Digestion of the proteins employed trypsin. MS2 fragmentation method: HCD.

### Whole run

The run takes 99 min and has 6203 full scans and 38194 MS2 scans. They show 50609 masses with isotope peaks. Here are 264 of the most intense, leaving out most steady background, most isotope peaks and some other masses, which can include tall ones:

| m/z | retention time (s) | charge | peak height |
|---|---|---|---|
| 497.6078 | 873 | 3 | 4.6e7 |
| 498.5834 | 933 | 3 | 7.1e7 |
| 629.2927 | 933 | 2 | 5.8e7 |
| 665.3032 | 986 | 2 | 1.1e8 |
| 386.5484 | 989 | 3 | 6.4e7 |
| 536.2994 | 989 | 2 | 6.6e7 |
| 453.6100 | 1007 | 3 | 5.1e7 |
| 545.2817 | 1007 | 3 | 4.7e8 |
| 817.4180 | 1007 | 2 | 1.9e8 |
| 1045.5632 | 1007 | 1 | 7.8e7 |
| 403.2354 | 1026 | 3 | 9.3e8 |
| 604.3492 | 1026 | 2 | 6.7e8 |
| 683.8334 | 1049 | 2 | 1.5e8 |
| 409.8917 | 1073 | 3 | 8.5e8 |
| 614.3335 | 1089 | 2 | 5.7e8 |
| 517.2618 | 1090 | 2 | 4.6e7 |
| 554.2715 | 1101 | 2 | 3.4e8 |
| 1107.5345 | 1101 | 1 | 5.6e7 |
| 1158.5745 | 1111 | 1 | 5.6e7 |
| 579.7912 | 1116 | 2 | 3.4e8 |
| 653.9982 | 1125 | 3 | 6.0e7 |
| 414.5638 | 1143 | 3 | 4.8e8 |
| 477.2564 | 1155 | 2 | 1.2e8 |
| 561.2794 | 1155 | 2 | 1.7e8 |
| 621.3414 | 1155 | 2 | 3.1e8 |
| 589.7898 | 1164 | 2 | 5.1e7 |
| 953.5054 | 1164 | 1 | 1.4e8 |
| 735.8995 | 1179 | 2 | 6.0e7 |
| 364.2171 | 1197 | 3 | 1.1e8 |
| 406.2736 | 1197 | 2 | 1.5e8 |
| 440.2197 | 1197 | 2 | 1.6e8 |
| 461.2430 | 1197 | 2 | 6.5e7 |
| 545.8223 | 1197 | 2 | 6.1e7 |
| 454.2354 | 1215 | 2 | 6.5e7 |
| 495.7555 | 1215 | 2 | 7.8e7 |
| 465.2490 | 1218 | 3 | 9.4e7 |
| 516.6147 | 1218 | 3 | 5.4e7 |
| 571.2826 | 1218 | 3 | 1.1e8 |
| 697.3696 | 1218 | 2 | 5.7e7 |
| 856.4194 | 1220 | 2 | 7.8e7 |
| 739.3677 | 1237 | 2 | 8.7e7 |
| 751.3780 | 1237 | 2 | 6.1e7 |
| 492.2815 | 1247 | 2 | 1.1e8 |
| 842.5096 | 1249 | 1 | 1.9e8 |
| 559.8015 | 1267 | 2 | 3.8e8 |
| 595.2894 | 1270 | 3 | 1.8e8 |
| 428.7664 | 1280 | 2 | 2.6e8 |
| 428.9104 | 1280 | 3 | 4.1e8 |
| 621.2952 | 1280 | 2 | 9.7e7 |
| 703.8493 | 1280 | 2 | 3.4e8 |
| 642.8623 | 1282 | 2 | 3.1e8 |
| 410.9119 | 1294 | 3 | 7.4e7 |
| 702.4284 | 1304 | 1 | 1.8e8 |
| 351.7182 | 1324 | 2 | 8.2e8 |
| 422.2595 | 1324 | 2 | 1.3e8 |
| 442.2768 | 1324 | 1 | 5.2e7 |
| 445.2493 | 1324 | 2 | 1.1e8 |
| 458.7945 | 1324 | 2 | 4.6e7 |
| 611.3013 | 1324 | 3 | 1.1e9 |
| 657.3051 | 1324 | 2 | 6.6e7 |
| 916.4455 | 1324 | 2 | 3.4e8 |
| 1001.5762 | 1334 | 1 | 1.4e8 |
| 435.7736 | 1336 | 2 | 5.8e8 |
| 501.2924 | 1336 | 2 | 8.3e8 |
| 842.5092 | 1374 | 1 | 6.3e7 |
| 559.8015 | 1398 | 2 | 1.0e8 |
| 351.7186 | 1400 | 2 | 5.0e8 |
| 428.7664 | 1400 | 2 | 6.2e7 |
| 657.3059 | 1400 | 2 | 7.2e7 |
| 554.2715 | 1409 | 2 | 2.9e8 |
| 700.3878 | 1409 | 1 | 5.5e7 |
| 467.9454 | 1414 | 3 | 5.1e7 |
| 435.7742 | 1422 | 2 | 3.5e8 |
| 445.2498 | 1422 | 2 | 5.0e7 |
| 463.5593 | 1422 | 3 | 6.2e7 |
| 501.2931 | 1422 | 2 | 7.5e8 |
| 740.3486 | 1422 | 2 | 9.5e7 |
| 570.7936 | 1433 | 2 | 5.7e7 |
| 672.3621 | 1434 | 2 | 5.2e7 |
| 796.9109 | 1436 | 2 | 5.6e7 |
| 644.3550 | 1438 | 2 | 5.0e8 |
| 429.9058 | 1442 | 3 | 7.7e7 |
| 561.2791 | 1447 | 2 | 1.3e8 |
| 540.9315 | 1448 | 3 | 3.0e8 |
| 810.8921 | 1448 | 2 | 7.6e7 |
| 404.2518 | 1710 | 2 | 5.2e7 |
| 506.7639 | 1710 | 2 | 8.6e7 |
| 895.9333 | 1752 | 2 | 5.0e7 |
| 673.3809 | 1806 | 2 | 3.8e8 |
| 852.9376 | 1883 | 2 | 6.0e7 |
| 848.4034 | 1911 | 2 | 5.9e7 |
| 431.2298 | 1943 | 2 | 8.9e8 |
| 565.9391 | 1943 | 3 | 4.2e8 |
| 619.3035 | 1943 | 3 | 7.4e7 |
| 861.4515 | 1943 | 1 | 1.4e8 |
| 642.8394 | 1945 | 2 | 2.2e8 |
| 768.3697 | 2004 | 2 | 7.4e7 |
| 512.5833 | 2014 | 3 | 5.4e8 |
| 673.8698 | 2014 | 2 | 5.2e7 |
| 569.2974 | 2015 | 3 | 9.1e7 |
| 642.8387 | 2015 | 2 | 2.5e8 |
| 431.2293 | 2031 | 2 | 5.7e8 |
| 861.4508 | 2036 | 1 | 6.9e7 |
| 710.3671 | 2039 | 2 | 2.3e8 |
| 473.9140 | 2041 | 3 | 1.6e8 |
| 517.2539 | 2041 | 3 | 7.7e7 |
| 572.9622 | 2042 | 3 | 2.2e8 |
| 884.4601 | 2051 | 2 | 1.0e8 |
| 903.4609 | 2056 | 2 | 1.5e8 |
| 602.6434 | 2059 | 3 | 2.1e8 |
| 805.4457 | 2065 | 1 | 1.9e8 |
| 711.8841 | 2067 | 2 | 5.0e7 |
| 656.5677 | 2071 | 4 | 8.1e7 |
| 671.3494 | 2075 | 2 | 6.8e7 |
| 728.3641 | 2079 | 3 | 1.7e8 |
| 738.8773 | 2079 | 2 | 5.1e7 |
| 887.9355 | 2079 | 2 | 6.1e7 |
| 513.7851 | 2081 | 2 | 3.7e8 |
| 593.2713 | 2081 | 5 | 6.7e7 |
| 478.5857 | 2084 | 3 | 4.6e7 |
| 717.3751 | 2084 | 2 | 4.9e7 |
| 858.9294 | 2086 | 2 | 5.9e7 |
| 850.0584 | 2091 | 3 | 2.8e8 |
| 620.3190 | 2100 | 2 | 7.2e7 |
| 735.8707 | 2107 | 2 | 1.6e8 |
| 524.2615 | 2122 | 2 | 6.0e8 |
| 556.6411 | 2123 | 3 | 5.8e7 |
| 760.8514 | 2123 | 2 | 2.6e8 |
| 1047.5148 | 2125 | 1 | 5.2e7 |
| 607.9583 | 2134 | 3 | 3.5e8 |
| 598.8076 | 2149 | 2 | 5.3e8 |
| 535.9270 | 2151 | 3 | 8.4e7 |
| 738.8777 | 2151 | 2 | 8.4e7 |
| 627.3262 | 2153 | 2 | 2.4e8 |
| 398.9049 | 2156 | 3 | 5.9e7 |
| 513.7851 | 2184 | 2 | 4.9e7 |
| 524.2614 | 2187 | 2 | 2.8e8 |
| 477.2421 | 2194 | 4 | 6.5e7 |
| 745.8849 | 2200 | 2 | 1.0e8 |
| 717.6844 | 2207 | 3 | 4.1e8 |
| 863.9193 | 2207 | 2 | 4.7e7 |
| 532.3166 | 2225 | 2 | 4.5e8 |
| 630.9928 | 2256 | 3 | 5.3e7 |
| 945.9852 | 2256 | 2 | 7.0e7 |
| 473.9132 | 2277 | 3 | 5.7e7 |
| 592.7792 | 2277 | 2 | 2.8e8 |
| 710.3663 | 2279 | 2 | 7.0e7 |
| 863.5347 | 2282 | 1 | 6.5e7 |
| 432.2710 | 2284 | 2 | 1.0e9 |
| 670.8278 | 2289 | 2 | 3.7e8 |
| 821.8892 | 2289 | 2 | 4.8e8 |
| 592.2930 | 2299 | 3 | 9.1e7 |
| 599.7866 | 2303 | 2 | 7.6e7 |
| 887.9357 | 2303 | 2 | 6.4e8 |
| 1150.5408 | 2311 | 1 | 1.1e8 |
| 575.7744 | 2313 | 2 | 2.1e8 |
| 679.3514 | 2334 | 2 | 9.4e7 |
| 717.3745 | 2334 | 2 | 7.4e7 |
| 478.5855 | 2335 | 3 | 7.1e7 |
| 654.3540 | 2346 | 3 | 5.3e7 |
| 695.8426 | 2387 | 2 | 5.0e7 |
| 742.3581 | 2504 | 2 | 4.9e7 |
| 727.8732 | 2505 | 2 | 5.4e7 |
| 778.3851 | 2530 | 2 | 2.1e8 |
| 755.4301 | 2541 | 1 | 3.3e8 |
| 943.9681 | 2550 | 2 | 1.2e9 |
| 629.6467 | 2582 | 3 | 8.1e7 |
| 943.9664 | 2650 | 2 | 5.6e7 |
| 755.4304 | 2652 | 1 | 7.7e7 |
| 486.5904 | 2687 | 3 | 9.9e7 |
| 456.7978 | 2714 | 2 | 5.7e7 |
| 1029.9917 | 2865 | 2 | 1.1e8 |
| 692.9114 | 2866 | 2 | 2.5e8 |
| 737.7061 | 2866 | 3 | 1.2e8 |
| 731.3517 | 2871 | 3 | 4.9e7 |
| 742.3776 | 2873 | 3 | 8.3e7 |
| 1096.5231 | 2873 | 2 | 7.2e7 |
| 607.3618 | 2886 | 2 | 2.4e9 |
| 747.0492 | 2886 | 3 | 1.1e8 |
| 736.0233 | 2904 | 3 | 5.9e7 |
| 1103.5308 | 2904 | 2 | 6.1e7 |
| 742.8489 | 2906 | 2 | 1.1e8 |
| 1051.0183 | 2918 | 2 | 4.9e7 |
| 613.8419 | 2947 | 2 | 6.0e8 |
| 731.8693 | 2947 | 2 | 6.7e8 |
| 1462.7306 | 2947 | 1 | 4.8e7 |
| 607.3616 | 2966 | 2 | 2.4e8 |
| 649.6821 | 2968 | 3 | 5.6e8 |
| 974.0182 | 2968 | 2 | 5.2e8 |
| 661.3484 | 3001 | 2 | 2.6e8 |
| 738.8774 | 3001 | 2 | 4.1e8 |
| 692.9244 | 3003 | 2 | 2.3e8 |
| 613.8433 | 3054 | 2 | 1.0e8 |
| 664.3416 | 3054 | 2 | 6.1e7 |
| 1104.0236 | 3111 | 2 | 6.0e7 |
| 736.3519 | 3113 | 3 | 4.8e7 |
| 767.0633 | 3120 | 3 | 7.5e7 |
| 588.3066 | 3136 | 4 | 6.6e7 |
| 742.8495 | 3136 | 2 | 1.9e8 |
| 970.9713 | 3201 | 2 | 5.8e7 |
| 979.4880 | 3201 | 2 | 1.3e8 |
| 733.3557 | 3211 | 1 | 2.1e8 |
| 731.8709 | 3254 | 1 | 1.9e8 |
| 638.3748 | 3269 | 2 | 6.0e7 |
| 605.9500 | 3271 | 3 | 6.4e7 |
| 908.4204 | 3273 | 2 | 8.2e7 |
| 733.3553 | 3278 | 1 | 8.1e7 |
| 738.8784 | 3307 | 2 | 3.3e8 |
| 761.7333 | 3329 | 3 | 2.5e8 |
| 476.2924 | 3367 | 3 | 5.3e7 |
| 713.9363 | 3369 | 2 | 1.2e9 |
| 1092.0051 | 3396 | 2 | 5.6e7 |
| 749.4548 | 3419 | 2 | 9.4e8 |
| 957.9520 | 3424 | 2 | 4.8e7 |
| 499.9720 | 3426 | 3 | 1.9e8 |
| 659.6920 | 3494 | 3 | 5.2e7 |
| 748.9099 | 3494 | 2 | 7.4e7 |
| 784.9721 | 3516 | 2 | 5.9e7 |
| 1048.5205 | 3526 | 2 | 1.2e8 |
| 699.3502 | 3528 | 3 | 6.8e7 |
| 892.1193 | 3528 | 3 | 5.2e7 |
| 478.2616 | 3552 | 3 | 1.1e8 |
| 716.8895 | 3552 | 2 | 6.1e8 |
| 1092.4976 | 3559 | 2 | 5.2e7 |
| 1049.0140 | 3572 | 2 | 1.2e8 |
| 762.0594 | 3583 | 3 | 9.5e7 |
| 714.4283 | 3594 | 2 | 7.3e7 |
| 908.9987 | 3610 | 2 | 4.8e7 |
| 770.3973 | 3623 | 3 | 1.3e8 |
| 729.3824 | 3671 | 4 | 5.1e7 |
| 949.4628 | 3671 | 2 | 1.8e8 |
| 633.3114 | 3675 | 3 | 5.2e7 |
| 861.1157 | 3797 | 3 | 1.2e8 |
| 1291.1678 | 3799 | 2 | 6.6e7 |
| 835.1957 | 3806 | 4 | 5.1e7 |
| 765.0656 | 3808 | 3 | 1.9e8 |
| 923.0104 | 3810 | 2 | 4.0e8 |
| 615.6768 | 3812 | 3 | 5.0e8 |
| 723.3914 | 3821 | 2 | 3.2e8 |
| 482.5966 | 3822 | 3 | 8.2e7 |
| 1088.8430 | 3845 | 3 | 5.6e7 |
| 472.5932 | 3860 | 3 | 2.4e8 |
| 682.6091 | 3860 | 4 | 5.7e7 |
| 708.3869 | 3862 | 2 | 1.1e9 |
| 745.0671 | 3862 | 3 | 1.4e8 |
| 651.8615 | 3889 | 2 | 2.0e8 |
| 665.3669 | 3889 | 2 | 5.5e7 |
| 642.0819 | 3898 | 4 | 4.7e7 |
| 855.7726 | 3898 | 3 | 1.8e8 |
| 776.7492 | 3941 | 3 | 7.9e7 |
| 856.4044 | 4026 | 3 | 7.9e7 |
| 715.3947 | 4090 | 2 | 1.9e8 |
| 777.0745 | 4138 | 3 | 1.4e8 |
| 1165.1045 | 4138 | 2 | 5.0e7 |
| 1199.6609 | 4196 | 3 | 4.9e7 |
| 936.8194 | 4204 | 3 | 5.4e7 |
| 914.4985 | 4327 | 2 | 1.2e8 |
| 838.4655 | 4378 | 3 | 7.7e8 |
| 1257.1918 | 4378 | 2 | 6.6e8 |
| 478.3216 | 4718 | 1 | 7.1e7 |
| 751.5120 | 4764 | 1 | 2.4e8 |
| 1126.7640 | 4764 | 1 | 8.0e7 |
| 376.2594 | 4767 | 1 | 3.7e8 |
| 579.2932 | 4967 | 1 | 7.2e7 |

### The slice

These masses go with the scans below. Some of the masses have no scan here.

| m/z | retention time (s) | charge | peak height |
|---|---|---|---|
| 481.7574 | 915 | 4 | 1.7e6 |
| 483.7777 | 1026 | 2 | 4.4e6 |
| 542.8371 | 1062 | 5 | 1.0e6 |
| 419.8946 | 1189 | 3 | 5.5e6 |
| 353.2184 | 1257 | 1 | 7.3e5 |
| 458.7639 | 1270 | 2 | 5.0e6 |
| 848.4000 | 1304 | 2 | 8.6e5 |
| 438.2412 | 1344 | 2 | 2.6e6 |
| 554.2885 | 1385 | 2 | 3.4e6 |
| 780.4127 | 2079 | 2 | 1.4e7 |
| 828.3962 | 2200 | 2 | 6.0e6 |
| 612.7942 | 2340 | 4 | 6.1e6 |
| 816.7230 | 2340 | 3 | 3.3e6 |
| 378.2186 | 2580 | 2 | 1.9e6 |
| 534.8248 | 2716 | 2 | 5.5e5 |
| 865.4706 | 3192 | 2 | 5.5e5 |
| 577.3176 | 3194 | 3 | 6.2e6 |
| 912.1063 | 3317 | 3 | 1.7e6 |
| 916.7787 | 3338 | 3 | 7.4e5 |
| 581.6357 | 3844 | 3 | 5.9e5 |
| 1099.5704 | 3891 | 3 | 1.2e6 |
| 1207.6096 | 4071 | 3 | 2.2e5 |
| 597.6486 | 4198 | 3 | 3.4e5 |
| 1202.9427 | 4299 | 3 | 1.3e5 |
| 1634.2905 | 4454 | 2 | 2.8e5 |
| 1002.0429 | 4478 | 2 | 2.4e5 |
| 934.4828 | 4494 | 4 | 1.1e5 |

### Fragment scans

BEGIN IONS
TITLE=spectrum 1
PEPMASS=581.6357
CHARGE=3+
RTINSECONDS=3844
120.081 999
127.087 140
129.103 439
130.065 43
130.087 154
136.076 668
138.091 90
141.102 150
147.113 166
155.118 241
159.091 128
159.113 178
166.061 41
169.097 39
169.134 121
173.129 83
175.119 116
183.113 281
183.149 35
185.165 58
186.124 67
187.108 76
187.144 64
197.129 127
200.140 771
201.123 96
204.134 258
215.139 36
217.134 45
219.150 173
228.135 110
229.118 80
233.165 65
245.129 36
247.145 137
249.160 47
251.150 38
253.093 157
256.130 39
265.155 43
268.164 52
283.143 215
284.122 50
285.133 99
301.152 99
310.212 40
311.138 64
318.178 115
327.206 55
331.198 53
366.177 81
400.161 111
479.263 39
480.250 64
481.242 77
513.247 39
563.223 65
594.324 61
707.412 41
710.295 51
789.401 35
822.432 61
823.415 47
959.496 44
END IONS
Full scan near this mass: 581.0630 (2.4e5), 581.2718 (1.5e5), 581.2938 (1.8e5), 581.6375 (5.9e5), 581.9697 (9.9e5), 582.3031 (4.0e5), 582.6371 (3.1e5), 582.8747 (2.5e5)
ID: NLVFYFHDILYNGK
Match confidence: high
Lower-ranked matches: none found
Fragment ions: 147.113 (y1), 204.134 (y2), 318.178 (y3), 481.242 (y4), 594.324 (y5), 707.412 (y6), 822.432 (y7), 959.496 (y8), 480.250 (y8^2), 228.135 (b2), 327.206 (b3), 129.103 (y1-18), 130.087 (y1-17), 186.124 (y2-18), 187.108 (y2-17), 301.152 (y3-17), 200.140 (a2), 201.123 (internal DI-28), 219.150 (internal VF-28), 229.118 (internal DI), 247.145 (internal VF), 253.093 (internal HD), 283.143 (internal FY-28), 285.133 (internal FH), 311.138 (internal FY), 366.177 (internal HDI), 400.161 (internal FHD), 479.263 (internal HDIL), 513.247 (internal FHDI), 563.223 (internal YFHD), 120.081 (imm. F), 136.076 (imm. Y)

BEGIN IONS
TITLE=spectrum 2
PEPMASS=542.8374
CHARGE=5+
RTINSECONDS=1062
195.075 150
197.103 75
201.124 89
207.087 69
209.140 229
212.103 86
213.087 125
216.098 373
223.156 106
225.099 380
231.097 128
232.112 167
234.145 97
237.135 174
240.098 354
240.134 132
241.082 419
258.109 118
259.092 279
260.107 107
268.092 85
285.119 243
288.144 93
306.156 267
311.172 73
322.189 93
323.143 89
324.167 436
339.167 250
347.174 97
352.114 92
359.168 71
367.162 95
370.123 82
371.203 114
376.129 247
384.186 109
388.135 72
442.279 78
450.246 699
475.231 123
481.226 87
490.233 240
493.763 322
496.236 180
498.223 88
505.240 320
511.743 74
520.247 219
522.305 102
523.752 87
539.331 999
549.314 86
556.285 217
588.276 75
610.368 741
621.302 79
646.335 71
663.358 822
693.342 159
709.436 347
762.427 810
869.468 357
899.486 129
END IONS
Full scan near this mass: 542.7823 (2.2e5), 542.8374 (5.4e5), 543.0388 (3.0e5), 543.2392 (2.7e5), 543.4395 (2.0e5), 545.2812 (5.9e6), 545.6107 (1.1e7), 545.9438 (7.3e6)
ID: EQVEEKEEEEEEEEEIHGQHSK
Match confidence: low
Lower-ranked matches: none found
Fragment ions: 234.145 (y2), 371.203 (y3), 556.285 (y5), 693.342 (y6), 347.174 (y6^2), 258.109 (b2), 523.752 (y9-18^2), 588.276 (y10-18^2), 240.098 (b2-18), 241.082 (b2-17), 339.167 (b3-18)
Looks chimeric with: TNC(cam)VAPGPIR (2+, m/z 542.78): 216.098 (b2), 376.129 (b3), 442.279 (y4), 539.331 (y5), 610.368 (y6), 709.436 (y7), 869.468 (y8)

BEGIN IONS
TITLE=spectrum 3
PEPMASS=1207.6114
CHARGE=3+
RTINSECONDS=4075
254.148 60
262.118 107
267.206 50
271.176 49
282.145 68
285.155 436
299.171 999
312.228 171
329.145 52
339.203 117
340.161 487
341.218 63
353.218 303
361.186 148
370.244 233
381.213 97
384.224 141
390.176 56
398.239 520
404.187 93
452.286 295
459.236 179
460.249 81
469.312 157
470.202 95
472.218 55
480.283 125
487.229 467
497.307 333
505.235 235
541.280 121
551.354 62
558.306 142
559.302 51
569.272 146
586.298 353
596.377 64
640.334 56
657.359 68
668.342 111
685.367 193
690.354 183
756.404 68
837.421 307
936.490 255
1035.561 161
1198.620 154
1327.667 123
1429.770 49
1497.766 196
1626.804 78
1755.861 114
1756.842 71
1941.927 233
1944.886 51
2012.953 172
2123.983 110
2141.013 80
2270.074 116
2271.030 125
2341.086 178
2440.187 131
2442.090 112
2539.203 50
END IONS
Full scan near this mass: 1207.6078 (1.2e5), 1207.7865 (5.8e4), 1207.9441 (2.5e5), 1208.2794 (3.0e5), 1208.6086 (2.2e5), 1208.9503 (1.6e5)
ID: GQLVVVPQNFVVAEQAGEEEGLEYVVFK(cam)TNDR
Match confidence: fairly high
Lower-ranked matches: none found
Fragment ions: 404.187 (y3), 505.235 (y4), 690.354 (y5), 837.421 (y6), 936.490 (y7), 1035.561 (y8), 1198.620 (y9), 1327.667 (y10), 1497.766 (y12), 1626.804 (y13), 1755.861 (y14), 1941.927 (y16), 2012.953 (y17), 2141.013 (y18), 2270.074 (y19), 2341.086 (y20), 2440.187 (y21), 2539.203 (y22), 299.171 (b3), 398.239 (b4), 497.307 (b5), 596.377 (b6), 487.229 (y4-18), 2123.983 (y18-17), 282.145 (b3-17), 381.213 (b4-17), 480.283 (b5-17), 271.176 (a3), 370.244 (a4), 469.312 (a5), 262.118 (internal NF), 312.228 (internal LVV), 329.145 (internal AEQ), 340.161 (internal PQN), 341.218 (internal QLV), 361.186 (internal NFV), 390.176 (internal QNF), 586.298 (internal PQNFV), 685.367 (internal PQNFVV)

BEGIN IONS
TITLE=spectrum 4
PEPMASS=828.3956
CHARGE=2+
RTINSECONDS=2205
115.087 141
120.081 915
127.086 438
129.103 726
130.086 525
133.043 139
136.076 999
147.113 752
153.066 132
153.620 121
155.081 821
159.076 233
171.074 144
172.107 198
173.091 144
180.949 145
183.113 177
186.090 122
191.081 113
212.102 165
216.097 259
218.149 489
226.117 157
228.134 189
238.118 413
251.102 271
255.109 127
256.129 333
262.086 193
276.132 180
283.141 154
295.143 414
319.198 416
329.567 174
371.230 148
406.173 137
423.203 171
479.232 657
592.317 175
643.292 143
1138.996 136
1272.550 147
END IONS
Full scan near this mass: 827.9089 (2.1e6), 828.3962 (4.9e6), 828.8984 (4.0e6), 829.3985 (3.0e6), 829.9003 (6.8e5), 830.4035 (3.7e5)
ID: AGPGTNGSQFFIC(cam)TAK
Match confidence: fairly high
Lower-ranked matches: none found
Fragment ions: 147.113 (y1), 218.149 (y2), 319.198 (y3), 479.232 (y4), 592.317 (y5), 226.117 (b3), 283.141 (b4), 129.103 (y1-18), 130.086 (y1-17), 212.102 (internal GPG), 238.118 (internal PGT-18), 256.129 (internal PGT), 423.203 (internal QFF), 120.081 (imm. F), 133.043 (imm. C(cam))

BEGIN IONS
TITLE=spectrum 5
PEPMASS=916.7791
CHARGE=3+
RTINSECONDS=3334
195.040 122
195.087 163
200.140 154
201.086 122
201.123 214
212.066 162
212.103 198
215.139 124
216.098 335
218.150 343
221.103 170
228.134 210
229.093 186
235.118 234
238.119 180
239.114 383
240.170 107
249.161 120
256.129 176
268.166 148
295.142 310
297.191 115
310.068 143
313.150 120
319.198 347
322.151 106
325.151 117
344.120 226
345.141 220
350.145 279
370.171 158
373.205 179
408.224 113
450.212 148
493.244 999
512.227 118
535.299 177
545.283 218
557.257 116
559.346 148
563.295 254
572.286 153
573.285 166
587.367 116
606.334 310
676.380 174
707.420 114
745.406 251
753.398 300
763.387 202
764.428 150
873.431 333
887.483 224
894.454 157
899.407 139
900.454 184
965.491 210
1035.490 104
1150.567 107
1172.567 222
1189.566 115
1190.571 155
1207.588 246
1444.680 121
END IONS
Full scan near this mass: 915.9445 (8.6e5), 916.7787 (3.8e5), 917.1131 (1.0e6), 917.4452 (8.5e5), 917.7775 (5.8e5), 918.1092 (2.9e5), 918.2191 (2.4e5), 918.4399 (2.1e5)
ID: HTGPGILSMANAGPGTNGSQFFIC(pam)TAK
Match confidence: fairly high
Lower-ranked matches: none found
Fragment ions: 218.150 (y2), 319.198 (y3), 493.244 (y4), 606.334 (y5), 753.398 (y6), 900.454 (y7), 1172.567 (y10), 1444.680 (y13), 239.114 (b2), 450.212 (b5), 563.295 (b6), 676.380 (b7), 894.454 (b9), 965.491 (b10), 1150.567 (b12), 1207.588 (b13), 200.140 (y2-18), 201.123 (y2-17), 238.119 (y4-18^2), 221.103 (b2-18), 545.283 (b6-18), 745.406 (b8-18), 373.205 (b8-18^2), 1189.566 (b13-18), 1190.571 (b13-17), 535.299 (a6), 212.103 (internal GPG), 216.098 (internal TN), 256.129 (internal TGP), 268.166 (internal PGI), 295.142 (internal FF), 313.150 (internal TGPG), 370.171 (internal PGTN)

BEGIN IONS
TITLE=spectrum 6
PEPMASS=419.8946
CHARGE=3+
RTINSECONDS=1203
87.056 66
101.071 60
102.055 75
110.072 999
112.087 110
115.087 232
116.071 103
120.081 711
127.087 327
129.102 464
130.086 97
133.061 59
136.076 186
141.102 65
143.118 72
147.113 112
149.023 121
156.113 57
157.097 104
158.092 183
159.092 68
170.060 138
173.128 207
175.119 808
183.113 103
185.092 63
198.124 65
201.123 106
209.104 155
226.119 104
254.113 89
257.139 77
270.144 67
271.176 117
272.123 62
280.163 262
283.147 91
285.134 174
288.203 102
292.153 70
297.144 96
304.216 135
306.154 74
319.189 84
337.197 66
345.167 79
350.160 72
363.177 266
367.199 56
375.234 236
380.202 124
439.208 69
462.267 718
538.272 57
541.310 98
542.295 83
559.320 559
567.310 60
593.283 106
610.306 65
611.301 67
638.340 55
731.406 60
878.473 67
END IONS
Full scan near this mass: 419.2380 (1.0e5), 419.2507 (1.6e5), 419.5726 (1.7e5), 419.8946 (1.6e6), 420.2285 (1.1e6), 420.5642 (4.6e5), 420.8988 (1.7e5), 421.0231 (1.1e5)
ID: K(carb)AHFTAPSSLR
Match confidence: low
Lower-ranked matches: (carb)-KAHFTAPSSLR - very low
Fragment ions for the leading candidate: 175.119 (y1), 288.203 (y2), 375.234 (y3), 462.267 (y4), 559.320 (y5), 280.163 (y5^2), 731.406 (y7), 878.473 (y8), 380.202 (b3), 158.092 (y1-17), 271.176 (y2-17), 541.310 (y5-18), 542.295 (y5-17), 226.119 (b2-17), 363.177 (b3-17), 610.306 (b5-18), 306.154 (b5-17^2), 157.097 (internal PS-28), 173.128 (internal SL-28), 183.113 (internal SL-18), 185.092 (internal PS), 201.123 (internal SL), 209.104 (internal AH), 254.113 (internal PSS-18), 257.139 (internal HF-28), 270.144 (internal TAP), 272.123 (internal PSS), 285.134 (internal HF), 110.072 (imm. H), 112.087 (imm. R-17), 120.081 (imm. F)

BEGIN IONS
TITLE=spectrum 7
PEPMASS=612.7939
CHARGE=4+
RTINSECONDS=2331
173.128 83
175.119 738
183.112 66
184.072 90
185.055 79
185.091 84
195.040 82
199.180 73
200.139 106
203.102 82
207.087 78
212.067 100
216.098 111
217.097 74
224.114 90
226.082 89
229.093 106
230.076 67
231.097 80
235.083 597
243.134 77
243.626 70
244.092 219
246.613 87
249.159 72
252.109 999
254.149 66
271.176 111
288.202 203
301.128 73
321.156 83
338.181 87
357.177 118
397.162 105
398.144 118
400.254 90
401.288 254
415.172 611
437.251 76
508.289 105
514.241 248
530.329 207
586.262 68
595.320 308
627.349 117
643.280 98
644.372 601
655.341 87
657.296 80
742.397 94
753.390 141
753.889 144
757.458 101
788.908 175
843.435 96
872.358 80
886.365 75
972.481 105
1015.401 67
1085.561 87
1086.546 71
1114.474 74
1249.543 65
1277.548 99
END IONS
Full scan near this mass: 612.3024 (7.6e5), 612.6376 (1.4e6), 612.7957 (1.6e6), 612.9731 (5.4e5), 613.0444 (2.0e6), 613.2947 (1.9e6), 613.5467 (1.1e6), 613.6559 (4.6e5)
ID: NHYVEGGDAGNREEYINELIR
Match confidence: high
Lower-ranked matches: none found
Fragment ions: 175.119 (y1), 288.202 (y2), 401.288 (y3), 530.329 (y4), 644.372 (y5), 757.458 (y6), 753.390 (y12^2), 788.908 (y13^2), 252.109 (b2), 415.172 (b3), 514.241 (b4), 643.280 (b5), 872.358 (b8), 271.176 (y2-17), 627.349 (y5-17), 235.083 (b2-17), 397.162 (b3-18), 398.144 (b3-17), 224.114 (a2), 216.098 (internal NE-28), 226.082 (internal NE-18), 230.076 (internal GGD), 243.134 (internal EL), 244.092 (internal NE), 301.128 (internal HY), 357.177 (internal INE), 753.889 (y12^2+i)

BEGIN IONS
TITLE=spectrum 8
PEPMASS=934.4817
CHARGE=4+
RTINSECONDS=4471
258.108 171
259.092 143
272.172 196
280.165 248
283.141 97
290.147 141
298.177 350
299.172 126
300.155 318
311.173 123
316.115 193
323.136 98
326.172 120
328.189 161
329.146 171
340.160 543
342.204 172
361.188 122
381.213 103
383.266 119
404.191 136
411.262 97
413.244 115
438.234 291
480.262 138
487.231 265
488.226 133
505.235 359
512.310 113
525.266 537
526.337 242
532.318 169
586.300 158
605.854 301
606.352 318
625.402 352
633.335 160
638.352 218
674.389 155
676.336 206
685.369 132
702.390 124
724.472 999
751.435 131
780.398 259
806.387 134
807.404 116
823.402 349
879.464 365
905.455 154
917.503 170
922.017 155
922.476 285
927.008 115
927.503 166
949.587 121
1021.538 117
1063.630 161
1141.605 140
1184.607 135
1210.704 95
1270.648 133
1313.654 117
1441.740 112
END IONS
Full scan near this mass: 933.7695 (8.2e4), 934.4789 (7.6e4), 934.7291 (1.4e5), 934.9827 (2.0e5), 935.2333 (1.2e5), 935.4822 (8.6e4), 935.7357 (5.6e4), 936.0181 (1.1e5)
ID: KGQLVVVPQNFVVAEQAGEEEGLEYVVFK(carb)TNDR
Match confidence: fairly high
Lower-ranked matches: none found
Fragment ions: 290.147 (y2), 404.191 (y3), 505.235 (y4), 676.336 (y5), 823.402 (y6), 922.476 (y7), 1021.538 (y8), 1184.607 (y9), 1313.654 (y10), 526.337 (b5), 625.402 (b6), 724.472 (b7), 411.262 (b8^2), 949.587 (b9), 1063.630 (b10), 532.318 (b10^2), 1210.704 (b11), 605.854 (b11^2), 487.231 (y4-18), 806.387 (y6-17), 905.455 (y7-17), 258.108 (internal AGE), 299.172 (internal GQL), 300.155 (internal VAE), 316.115 (internal GEE), 329.146 (internal AEQ), 340.160 (internal PQN), 361.188 (internal NFV), 586.300 (internal PQNFV), 685.369 (internal PQNFVV), 606.352 (b11^2+i)

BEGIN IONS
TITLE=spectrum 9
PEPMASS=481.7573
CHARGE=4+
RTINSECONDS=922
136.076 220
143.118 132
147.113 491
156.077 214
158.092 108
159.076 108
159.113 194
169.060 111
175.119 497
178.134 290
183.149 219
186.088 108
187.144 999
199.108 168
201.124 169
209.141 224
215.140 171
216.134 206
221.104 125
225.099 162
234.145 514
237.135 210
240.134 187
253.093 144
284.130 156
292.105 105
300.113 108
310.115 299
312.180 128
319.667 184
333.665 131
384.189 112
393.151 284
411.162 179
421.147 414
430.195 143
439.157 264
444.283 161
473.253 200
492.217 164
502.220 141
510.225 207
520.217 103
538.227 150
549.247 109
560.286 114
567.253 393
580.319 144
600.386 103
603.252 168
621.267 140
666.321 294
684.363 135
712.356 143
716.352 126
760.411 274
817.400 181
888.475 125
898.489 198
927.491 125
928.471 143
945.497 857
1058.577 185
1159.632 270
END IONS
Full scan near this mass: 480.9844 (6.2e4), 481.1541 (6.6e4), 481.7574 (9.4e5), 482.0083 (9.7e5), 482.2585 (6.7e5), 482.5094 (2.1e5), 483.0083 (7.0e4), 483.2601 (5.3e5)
ID: VKEGDHVTIGQC(cam)RPLSK
Match confidence: low
Lower-ranked matches: VKEGDHVTIGQC(cam)RPISK - low
Fragment ions for the leading candidate: 147.113 (y1), 234.145 (y2), 444.283 (y4), 600.386 (y5), 760.411 (y6), 888.475 (y7), 945.497 (y8), 473.253 (y8^2), 1058.577 (y9), 1159.632 (y10), 580.319 (y10^2), 666.321 (b6), 333.665 (b6^2), 216.134 (y2-18), 927.491 (y8-18), 928.471 (y8-17), 199.108 (b4-17^2), 310.115 (internal GDH), 430.195 (internal KEGD), 439.157 (internal EGDH), 502.220 (internal GQC(cam)R)

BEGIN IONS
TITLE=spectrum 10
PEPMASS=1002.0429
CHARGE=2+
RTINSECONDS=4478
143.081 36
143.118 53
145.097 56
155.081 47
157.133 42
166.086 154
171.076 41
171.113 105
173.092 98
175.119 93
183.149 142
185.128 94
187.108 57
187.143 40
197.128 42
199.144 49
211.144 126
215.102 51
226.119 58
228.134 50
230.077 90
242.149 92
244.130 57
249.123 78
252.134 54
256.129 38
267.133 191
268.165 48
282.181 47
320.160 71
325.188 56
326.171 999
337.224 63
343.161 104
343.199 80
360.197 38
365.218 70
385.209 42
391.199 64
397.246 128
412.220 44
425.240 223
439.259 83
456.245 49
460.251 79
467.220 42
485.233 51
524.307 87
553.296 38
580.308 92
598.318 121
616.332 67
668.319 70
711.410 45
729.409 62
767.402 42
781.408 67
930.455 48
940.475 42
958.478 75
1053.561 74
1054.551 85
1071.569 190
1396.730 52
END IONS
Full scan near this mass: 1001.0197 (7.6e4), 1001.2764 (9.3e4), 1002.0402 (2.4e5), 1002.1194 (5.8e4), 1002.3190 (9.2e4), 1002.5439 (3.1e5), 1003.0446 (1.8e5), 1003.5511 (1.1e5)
ID: LAGTSSVINDLPLDVVAATF
Match confidence: high
Lower-ranked matches: none found
Fragment ions: 166.086 (y1), 267.133 (y2), 185.128 (b2), 242.149 (b3), 343.199 (b4), 616.332 (b7), 729.409 (b8), 958.478 (b10), 1071.569 (b11), 1396.730 (b14), 249.123 (y2-18), 320.160 (y3-18), 391.199 (y4-18), 325.188 (b4-18), 412.220 (b5-18), 598.318 (b7-18), 711.410 (b8-18), 940.475 (b10-18), 1053.561 (b11-18), 1054.551 (b11-17), 157.133 (a2), 226.119 (internal AAT-18), 244.130 (internal AAT), 326.171 (internal DLP), 343.161 (internal IND), 385.209 (internal DVVA), 425.240 (internal PLDV), 456.245 (internal INDL), 524.307 (internal PLDVV)

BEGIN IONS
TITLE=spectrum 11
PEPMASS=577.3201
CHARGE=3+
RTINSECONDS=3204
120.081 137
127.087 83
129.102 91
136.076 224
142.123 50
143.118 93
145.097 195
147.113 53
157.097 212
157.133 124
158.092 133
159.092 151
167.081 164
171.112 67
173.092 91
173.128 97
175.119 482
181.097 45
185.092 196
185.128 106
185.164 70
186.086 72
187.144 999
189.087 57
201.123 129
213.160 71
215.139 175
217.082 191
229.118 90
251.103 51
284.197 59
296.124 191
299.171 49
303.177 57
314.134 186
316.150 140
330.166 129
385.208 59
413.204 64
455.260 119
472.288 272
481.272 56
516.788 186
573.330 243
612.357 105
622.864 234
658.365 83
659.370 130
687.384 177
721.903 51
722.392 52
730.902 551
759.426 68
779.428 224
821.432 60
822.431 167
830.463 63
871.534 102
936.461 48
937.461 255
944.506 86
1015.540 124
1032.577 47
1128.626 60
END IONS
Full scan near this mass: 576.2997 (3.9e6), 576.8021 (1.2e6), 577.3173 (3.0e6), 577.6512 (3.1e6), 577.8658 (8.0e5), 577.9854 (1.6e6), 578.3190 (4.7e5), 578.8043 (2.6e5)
ID: ATPSEVLANAFGLRQR
Match confidence: fairly high
Lower-ranked matches: none found
Fragment ions: 175.119 (y1), 303.177 (y2), 481.272 (y8^2), 1032.577 (y9), 516.788 (y9^2), 573.330 (y10^2), 622.864 (y11^2), 687.384 (y12^2), 730.902 (y13^2), 779.428 (y14^2), 173.092 (b2), 158.092 (y1-17), 612.357 (y5-17), 759.426 (y6-17), 830.463 (y7-17), 944.506 (y8-17), 1015.540 (y9-17), 1128.626 (y10-17), 721.903 (y13-18^2), 722.392 (y13-17^2), 821.432 (y15-17^2), 937.461 (b10-17), 145.097 (a2), 143.118 (internal GL-28), 157.097 (internal PS-28), 157.133 (internal LA-28), 167.081 (internal PS-18), 171.112 (internal GL), 185.092 (internal PS), 185.128 (internal LA), 185.164 (internal VL-28), 186.086 (internal AN), 189.087 (internal SE-28), 201.123 (internal EV-28), 213.160 (internal VL), 217.082 (internal SE), 229.118 (internal EV), 284.197 (internal VLA), 296.124 (internal PSE-18), 299.171 (internal LAN), 314.134 (internal PSE), 316.150 (internal SEV), 413.204 (internal PSEV), 120.081 (imm. F)

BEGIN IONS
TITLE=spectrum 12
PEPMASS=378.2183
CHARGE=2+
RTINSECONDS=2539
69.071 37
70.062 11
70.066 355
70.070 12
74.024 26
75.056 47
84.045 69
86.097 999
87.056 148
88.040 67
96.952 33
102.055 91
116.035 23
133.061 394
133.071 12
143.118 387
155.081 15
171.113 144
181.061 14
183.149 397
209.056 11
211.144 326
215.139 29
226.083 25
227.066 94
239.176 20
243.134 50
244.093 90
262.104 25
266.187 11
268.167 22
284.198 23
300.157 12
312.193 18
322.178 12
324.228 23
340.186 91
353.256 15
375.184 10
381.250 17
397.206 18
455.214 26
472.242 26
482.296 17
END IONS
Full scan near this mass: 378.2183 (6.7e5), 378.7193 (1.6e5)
ID: GIIPLEN
Match confidence: high
Lower-ranked matches: none found
Fragment ions: 133.061 (y1), 262.104 (y2), 375.184 (y3), 472.242 (y4), 171.113 (b2), 284.198 (b3), 381.250 (b4), 116.035 (y1-17), 244.093 (y2-18), 455.214 (y4-17), 266.187 (b3-18), 143.118 (a2), 353.256 (a4), 183.149 (internal IP-28), 211.144 (internal IP), 215.139 (internal LE-28), 243.134 (internal LE), 322.178 (internal PLE-18), 324.228 (internal IIP), 340.186 (internal PLE), 70.066 (imm. P), 84.045 (imm. E-18), 86.097 (imm. L/I), 87.056 (imm. N), 102.055 (imm. E)

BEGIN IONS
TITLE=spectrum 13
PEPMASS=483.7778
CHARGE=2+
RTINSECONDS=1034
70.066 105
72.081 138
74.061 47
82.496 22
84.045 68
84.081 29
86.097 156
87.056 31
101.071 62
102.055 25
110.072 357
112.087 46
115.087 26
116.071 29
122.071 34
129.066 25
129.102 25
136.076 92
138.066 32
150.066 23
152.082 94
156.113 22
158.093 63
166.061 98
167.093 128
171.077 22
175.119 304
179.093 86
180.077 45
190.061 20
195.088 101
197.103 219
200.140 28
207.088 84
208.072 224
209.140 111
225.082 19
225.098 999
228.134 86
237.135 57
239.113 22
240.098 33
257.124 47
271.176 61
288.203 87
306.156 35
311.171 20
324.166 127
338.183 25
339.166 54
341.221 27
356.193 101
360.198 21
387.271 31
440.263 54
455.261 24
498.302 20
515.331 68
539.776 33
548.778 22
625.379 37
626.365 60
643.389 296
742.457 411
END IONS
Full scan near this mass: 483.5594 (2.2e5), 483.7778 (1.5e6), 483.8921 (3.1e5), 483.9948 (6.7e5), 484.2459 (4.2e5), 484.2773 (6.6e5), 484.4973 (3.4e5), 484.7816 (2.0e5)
ID: SHQNLVIR
Match confidence: medium
Lower-ranked matches: none found
Fragment ions: 175.119 (y1), 288.203 (y2), 387.271 (y3), 742.457 (y6), 440.263 (y7^2), 225.098 (b2), 158.093 (y1-17), 271.176 (y2-17), 207.088 (b2-18), 197.103 (a2), 200.140 (internal NL-28), 228.134 (internal NL), 356.193 (internal QNL), 455.261 (internal QNLV), 72.081 (imm. V), 84.045 (imm. Q-17), 86.097 (imm. L/I), 87.056 (imm. N), 101.071 (imm. Q), 110.072 (imm. H), 112.087 (imm. R-17)

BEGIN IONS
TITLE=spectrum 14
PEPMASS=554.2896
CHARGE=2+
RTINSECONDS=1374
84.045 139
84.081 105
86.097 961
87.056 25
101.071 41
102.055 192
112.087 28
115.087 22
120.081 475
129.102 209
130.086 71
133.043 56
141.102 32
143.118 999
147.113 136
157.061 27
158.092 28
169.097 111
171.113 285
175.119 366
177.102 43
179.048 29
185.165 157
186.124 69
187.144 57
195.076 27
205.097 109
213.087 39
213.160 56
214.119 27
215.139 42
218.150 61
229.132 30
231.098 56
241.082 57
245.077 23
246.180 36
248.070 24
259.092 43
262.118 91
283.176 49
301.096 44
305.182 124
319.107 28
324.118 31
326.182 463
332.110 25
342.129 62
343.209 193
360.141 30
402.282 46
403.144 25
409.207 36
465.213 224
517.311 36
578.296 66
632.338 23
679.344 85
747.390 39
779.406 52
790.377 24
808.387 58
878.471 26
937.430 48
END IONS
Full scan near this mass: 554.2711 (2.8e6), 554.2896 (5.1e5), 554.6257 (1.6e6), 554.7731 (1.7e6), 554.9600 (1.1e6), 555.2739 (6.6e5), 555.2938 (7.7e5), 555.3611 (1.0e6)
ID: FGGVASDEVVK
Match confidence: fairly high
Lower-ranked matches: none found
Fragment ions: 147.113 (y1), 246.180 (y2), 747.390 (y7), 205.097 (b2), 262.118 (b3), 129.102 (y1-18), 130.086 (y1-17), 177.102 (a2), 84.045 (imm. E-18), 84.081 (imm. K-17), 102.055 (imm. E), 120.081 (imm. F)
Looks chimeric with: IVNSQGNAVFDDKVR (3+, m/z 554.63): 175.119 (y1), 213.160 (b2), 402.282 (y3), 517.311 (y4), 632.338 (y5), 779.406 (y6), 878.471 (y7)

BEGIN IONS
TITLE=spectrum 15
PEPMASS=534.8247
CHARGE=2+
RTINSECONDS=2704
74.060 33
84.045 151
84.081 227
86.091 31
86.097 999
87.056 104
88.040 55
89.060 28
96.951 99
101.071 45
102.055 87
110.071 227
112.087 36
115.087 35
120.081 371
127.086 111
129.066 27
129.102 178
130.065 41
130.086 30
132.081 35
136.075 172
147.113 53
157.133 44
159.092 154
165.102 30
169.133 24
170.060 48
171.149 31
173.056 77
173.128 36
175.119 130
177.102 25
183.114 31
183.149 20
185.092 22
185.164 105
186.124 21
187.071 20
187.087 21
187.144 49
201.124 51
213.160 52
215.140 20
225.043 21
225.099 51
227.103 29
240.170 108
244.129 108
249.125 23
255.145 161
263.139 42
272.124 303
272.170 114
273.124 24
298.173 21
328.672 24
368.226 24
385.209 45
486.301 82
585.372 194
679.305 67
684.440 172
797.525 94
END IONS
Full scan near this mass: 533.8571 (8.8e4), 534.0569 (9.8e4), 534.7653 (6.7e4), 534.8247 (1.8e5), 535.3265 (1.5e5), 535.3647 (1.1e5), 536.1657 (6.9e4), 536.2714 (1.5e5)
ID: DGVLVVTIPR
Match confidence: high
Lower-ranked matches: none found
Fragment ions: 175.119 (y1), 272.170 (y2), 486.301 (y4), 585.372 (y5), 684.440 (y6), 797.525 (y7), 173.056 (b2), 272.124 (b3), 385.209 (b4), 255.145 (y2-17), 368.226 (y3-17), 88.040 (a1), 244.129 (a3), 173.128 (internal VT-28), 183.114 (internal VT-18), 185.164 (internal VL-28), 187.144 (internal TI-28), 201.124 (internal VT), 213.160 (internal VL), 215.140 (internal TI), 74.060 (imm. T), 86.097 (imm. L/I), 112.087 (imm. R-17)

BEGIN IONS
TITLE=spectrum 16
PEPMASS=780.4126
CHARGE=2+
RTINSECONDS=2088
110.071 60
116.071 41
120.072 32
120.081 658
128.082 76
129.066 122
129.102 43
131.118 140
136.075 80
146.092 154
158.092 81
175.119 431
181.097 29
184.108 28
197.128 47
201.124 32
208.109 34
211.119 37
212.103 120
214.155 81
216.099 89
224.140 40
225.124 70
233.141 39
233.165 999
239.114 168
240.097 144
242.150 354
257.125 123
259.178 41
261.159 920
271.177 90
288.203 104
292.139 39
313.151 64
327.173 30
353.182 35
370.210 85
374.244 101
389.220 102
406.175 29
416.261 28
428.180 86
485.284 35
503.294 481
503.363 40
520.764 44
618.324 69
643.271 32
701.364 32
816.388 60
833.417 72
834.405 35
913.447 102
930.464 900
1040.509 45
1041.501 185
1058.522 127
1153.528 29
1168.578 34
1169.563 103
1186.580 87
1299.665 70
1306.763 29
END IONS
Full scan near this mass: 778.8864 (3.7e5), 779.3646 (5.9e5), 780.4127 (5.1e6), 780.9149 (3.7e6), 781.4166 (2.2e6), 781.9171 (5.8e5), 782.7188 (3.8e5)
ID: IFLQQPNTDSQLR
Match confidence: high
Lower-ranked matches: none found
Fragment ions: 175.119 (y1), 288.203 (y2), 416.261 (y3), 503.294 (y4), 618.324 (y5), 833.417 (y7), 930.464 (y8), 1058.522 (y9), 1186.580 (y10), 1299.665 (y11), 261.159 (b2), 374.244 (b3), 158.092 (y1-17), 271.177 (y2-17), 485.284 (y4-18), 701.364 (y6-18), 816.388 (y7-17), 1041.501 (y9-17), 520.764 (y9-18^2), 1168.578 (y10-18), 1169.563 (y10-17), 1040.509 (b9-17), 233.165 (a2), 184.108 (internal PN-28), 212.103 (internal PN), 214.155 (internal LQ-28), 216.099 (internal NT), 242.150 (internal LQ), 257.125 (internal QQ), 313.151 (internal PNT), 370.210 (internal LQQ), 389.220 (internal FLQ), 428.180 (internal PNTD), 643.271 (internal PNTDSQ), 120.081 (imm. F)

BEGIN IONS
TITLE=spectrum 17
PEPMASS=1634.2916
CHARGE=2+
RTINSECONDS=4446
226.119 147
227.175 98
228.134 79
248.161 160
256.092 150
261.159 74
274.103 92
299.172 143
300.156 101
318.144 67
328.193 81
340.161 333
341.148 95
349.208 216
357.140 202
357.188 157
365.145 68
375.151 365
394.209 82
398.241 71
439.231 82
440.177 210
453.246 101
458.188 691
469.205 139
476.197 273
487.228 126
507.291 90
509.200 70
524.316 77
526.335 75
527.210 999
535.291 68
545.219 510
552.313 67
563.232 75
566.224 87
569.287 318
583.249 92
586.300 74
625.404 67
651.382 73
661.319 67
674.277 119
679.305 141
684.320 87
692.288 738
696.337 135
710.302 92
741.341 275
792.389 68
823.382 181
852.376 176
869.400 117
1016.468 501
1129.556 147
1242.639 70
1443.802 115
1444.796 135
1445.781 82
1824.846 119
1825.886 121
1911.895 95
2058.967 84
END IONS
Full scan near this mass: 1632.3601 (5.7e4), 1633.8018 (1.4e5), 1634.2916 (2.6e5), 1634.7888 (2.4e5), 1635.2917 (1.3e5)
ID: STETTSFLITKFSPDQQNLIFQGDGYTTK
Match confidence: fairly high
Lower-ranked matches: none found
Fragment ions: 248.161 (y2), 349.208 (y3), 569.287 (y5), 684.320 (y6), 741.341 (y7), 869.400 (y8), 1016.468 (y9), 1129.556 (y10), 1242.639 (y11), 2058.967 (y18), 852.376 (y8-17), 341.148 (internal PDQ), 469.205 (internal PDQQ), 583.249 (internal PDQQN)

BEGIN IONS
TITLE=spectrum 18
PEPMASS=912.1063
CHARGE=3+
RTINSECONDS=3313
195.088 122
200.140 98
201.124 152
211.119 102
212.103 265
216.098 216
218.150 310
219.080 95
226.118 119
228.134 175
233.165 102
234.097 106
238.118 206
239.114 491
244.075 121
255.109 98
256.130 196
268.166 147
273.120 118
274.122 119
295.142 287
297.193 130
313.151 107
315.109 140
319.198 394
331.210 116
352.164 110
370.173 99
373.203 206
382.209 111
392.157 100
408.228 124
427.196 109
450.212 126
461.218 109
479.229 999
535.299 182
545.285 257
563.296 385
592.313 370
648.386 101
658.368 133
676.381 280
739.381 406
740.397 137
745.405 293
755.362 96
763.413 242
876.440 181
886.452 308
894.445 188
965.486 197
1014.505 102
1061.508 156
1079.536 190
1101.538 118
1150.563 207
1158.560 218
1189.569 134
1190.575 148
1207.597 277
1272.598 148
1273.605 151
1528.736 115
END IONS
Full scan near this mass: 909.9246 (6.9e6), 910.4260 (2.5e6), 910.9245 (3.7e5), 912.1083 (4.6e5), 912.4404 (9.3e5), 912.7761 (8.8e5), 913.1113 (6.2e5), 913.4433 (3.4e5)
Compared with scan 5, the neutral mass is about 14.02 Da lighter. Shared peaks include scan 5's b6, b7, b9, b10, b12, b13, y2 and y3. Shifted by that mass: that scan's y4 to 479.229, y5 to 592.313, y6 to 739.381, y7 to 886.452, y10 to 1158.560.
ID: HTGPGILSMANAGPGTNGSQFFIC(cam)TAK
Match confidence: high
Lower-ranked matches: none found
Fragment ions: 218.150 (y2), 319.198 (y3), 479.229 (y4), 592.313 (y5), 739.381 (y6), 886.452 (y7), 1014.505 (y8), 1101.538 (y9), 1158.560 (y10), 1272.598 (y11), 239.114 (b2), 450.212 (b5), 563.296 (b6), 676.381 (b7), 763.413 (b8), 382.209 (b8^2), 894.445 (b9), 965.486 (b10), 1079.536 (b11), 1150.563 (b12), 1207.597 (b13), 200.140 (y2-18), 201.124 (y2-17), 461.218 (y4-18), 755.362 (y14-18^2), 545.285 (b6-18), 658.368 (b7-18), 745.405 (b8-18), 373.203 (b8-18^2), 876.440 (b9-18), 1061.508 (b11-18), 1189.569 (b13-18), 1190.575 (b13-17), 211.119 (a2), 535.299 (a6), 648.386 (a7), 212.103 (internal GPG), 216.098 (internal TN), 219.080 (internal SM), 226.118 (internal AGP), 238.118 (internal TGP-18), 255.109 (internal GTN-18), 256.130 (internal TGP), 268.166 (internal PGI), 273.120 (internal GTN), 274.122 (internal IC(cam)), 295.142 (internal FF), 313.151 (internal TGPG), 370.173 (internal PGTN), 408.228 (internal FFI), 427.196 (internal PGTNG), 1273.605 (y11+i)

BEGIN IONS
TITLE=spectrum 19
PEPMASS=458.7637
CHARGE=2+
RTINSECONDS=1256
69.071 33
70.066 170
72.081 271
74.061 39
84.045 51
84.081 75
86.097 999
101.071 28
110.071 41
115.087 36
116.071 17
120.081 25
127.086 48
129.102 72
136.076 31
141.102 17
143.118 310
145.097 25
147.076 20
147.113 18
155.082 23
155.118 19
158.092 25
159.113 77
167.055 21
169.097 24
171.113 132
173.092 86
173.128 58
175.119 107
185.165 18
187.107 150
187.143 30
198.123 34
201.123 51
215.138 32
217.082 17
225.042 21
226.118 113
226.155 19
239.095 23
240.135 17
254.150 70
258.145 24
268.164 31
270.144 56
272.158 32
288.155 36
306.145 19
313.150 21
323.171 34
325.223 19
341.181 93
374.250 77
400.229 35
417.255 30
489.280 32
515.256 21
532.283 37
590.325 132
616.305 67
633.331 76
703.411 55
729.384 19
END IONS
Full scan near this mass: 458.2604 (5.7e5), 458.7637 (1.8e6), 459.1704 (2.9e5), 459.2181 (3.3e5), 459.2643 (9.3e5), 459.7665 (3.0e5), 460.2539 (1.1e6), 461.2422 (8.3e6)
ID: GLITDK(carb)AR
Match confidence: fairly high
Lower-ranked matches: none found
Fragment ions: 175.119 (y1), 417.255 (y3), 532.283 (y4), 633.331 (y5), 171.113 (b2), 158.092 (y1-17), 400.229 (y3-17), 515.256 (y4-17), 616.305 (y5-17), 729.384 (y6-17), 143.118 (a2), 187.143 (internal IT-28), 215.138 (internal IT), 217.082 (internal TD), 74.061 (imm. T), 86.097 (imm. L/I)

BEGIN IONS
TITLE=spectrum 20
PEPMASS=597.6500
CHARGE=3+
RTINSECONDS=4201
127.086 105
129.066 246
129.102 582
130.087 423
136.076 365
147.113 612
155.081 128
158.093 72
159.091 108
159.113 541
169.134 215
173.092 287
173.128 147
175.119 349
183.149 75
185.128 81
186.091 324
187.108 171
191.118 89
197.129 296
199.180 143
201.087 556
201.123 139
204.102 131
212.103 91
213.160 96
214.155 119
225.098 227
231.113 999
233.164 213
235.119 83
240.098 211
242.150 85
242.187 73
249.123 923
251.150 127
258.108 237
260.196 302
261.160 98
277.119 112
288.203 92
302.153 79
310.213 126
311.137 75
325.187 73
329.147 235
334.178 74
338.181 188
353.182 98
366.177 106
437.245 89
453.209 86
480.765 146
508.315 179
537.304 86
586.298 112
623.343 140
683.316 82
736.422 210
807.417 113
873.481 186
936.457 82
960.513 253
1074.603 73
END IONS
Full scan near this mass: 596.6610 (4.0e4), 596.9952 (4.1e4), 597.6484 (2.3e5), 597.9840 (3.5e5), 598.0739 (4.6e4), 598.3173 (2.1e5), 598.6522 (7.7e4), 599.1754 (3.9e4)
ID: EFAEQLLSHLDTFLK
Match confidence: high
Lower-ranked matches: none found
Fragment ions: 147.113 (y1), 260.196 (y2), 508.315 (y4), 623.343 (y5), 736.422 (y6), 873.481 (y7), 437.245 (y7^2), 960.513 (y8), 480.765 (y8^2), 537.304 (y9^2), 277.119 (b2), 129.102 (y1-18), 130.087 (y1-17), 242.187 (y2-18), 249.123 (a2), 311.137 (internal AEQ-18), 329.147 (internal AEQ), 338.181 (internal LSH), 366.177 (internal HLD), 453.209 (internal SHLD)

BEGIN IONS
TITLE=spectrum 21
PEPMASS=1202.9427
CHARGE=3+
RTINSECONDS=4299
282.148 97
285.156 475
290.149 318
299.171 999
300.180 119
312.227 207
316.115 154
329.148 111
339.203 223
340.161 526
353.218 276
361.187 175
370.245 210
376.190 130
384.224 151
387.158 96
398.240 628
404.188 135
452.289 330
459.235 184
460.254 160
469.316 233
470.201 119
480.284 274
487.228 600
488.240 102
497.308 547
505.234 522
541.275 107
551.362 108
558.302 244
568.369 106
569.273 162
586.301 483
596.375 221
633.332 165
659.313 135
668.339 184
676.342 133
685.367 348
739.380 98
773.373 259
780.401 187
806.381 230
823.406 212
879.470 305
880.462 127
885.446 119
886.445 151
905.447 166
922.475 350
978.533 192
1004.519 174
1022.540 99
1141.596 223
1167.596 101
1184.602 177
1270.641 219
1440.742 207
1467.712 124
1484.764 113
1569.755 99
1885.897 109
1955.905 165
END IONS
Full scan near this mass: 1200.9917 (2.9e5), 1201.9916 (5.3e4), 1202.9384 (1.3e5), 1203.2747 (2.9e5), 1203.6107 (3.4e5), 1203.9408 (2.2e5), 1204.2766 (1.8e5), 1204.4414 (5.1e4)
ID: unassigned

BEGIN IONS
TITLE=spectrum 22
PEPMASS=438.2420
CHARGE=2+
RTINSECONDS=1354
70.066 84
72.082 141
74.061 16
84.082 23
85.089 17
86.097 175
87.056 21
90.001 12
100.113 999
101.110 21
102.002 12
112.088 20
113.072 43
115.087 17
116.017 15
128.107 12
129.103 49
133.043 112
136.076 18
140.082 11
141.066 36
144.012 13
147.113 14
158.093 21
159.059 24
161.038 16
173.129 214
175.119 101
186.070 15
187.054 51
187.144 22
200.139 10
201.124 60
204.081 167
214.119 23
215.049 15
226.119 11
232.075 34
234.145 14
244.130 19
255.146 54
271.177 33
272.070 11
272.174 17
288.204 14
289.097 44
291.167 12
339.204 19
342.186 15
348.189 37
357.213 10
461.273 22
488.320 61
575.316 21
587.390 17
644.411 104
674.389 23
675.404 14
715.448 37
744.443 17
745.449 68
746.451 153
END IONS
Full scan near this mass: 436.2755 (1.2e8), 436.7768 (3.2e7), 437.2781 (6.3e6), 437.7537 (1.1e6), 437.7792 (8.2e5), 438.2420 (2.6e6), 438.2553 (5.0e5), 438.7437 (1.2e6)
ID: C(cam)AGVSLIR
Match confidence: high
Lower-ranked matches: none found
Fragment ions: 175.119 (y1), 288.204 (y2), 488.320 (y4), 587.390 (y5), 644.411 (y6), 715.448 (y7), 232.075 (b2), 289.097 (b3), 158.093 (y1-17), 271.177 (y2-17), 133.043 (a1), 204.081 (a2), 226.119 (internal GVS-18), 244.130 (internal GVS), 357.213 (internal GVSL), 72.082 (imm. V), 86.097 (imm. L/I), 112.088 (imm. R-17)

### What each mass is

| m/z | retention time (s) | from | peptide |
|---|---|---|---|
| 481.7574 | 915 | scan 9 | VKEGDHVTIGQC(cam)RPLSK (I or L uncertain) |
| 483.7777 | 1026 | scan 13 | SHQNLVIR (uncertain) |
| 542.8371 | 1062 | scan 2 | EQVEEKEEEEEEEEEIHGQHSK (uncertain) |
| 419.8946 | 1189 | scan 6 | K(carb)AHFTAPSSLR (only a guess) |
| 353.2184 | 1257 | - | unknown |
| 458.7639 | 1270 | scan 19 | GLITDK(carb)AR |
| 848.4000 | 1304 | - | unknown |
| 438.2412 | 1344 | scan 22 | C(cam)AGVSLIR |
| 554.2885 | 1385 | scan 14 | FGGVASDEVVK |
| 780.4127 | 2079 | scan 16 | IFLQQPNTDSQLR |
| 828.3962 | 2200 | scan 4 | AGPGTNGSQFFIC(cam)TAK |
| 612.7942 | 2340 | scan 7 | NHYVEGGDAGNREEYINELIR |
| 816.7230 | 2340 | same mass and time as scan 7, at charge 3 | NHYVEGGDAGNREEYINELIR |
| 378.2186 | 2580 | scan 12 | GIIPLEN |
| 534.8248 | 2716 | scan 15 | DGVLVVTIPR |
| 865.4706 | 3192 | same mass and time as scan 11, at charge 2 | ATPSEVLANAFGLRQR |
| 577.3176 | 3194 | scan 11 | ATPSEVLANAFGLRQR |
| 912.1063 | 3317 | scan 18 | HTGPGILSMANAGPGTNGSQFFIC(cam)TAK |
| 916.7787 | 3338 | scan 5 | HTGPGILSMANAGPGTNGSQFFIC(pam)TAK |
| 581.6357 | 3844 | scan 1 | NLVFYFHDILYNGK |
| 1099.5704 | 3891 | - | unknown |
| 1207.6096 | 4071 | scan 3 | GQLVVVPQNFVVAEQAGEEEGLEYVVFK(cam)TNDR |
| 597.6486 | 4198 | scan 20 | EFAEQLLSHLDTFLK |
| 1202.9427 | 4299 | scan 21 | unknown |
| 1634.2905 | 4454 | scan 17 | STETTSFLITKFSPDQQNLIFQGDGYTTK |
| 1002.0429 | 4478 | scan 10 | LAGTSSVINDLPLDVVAATF |
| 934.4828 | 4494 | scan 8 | KGQLVVVPQNFVVAEQAGEEEGLEYVVFK(carb)TNDR |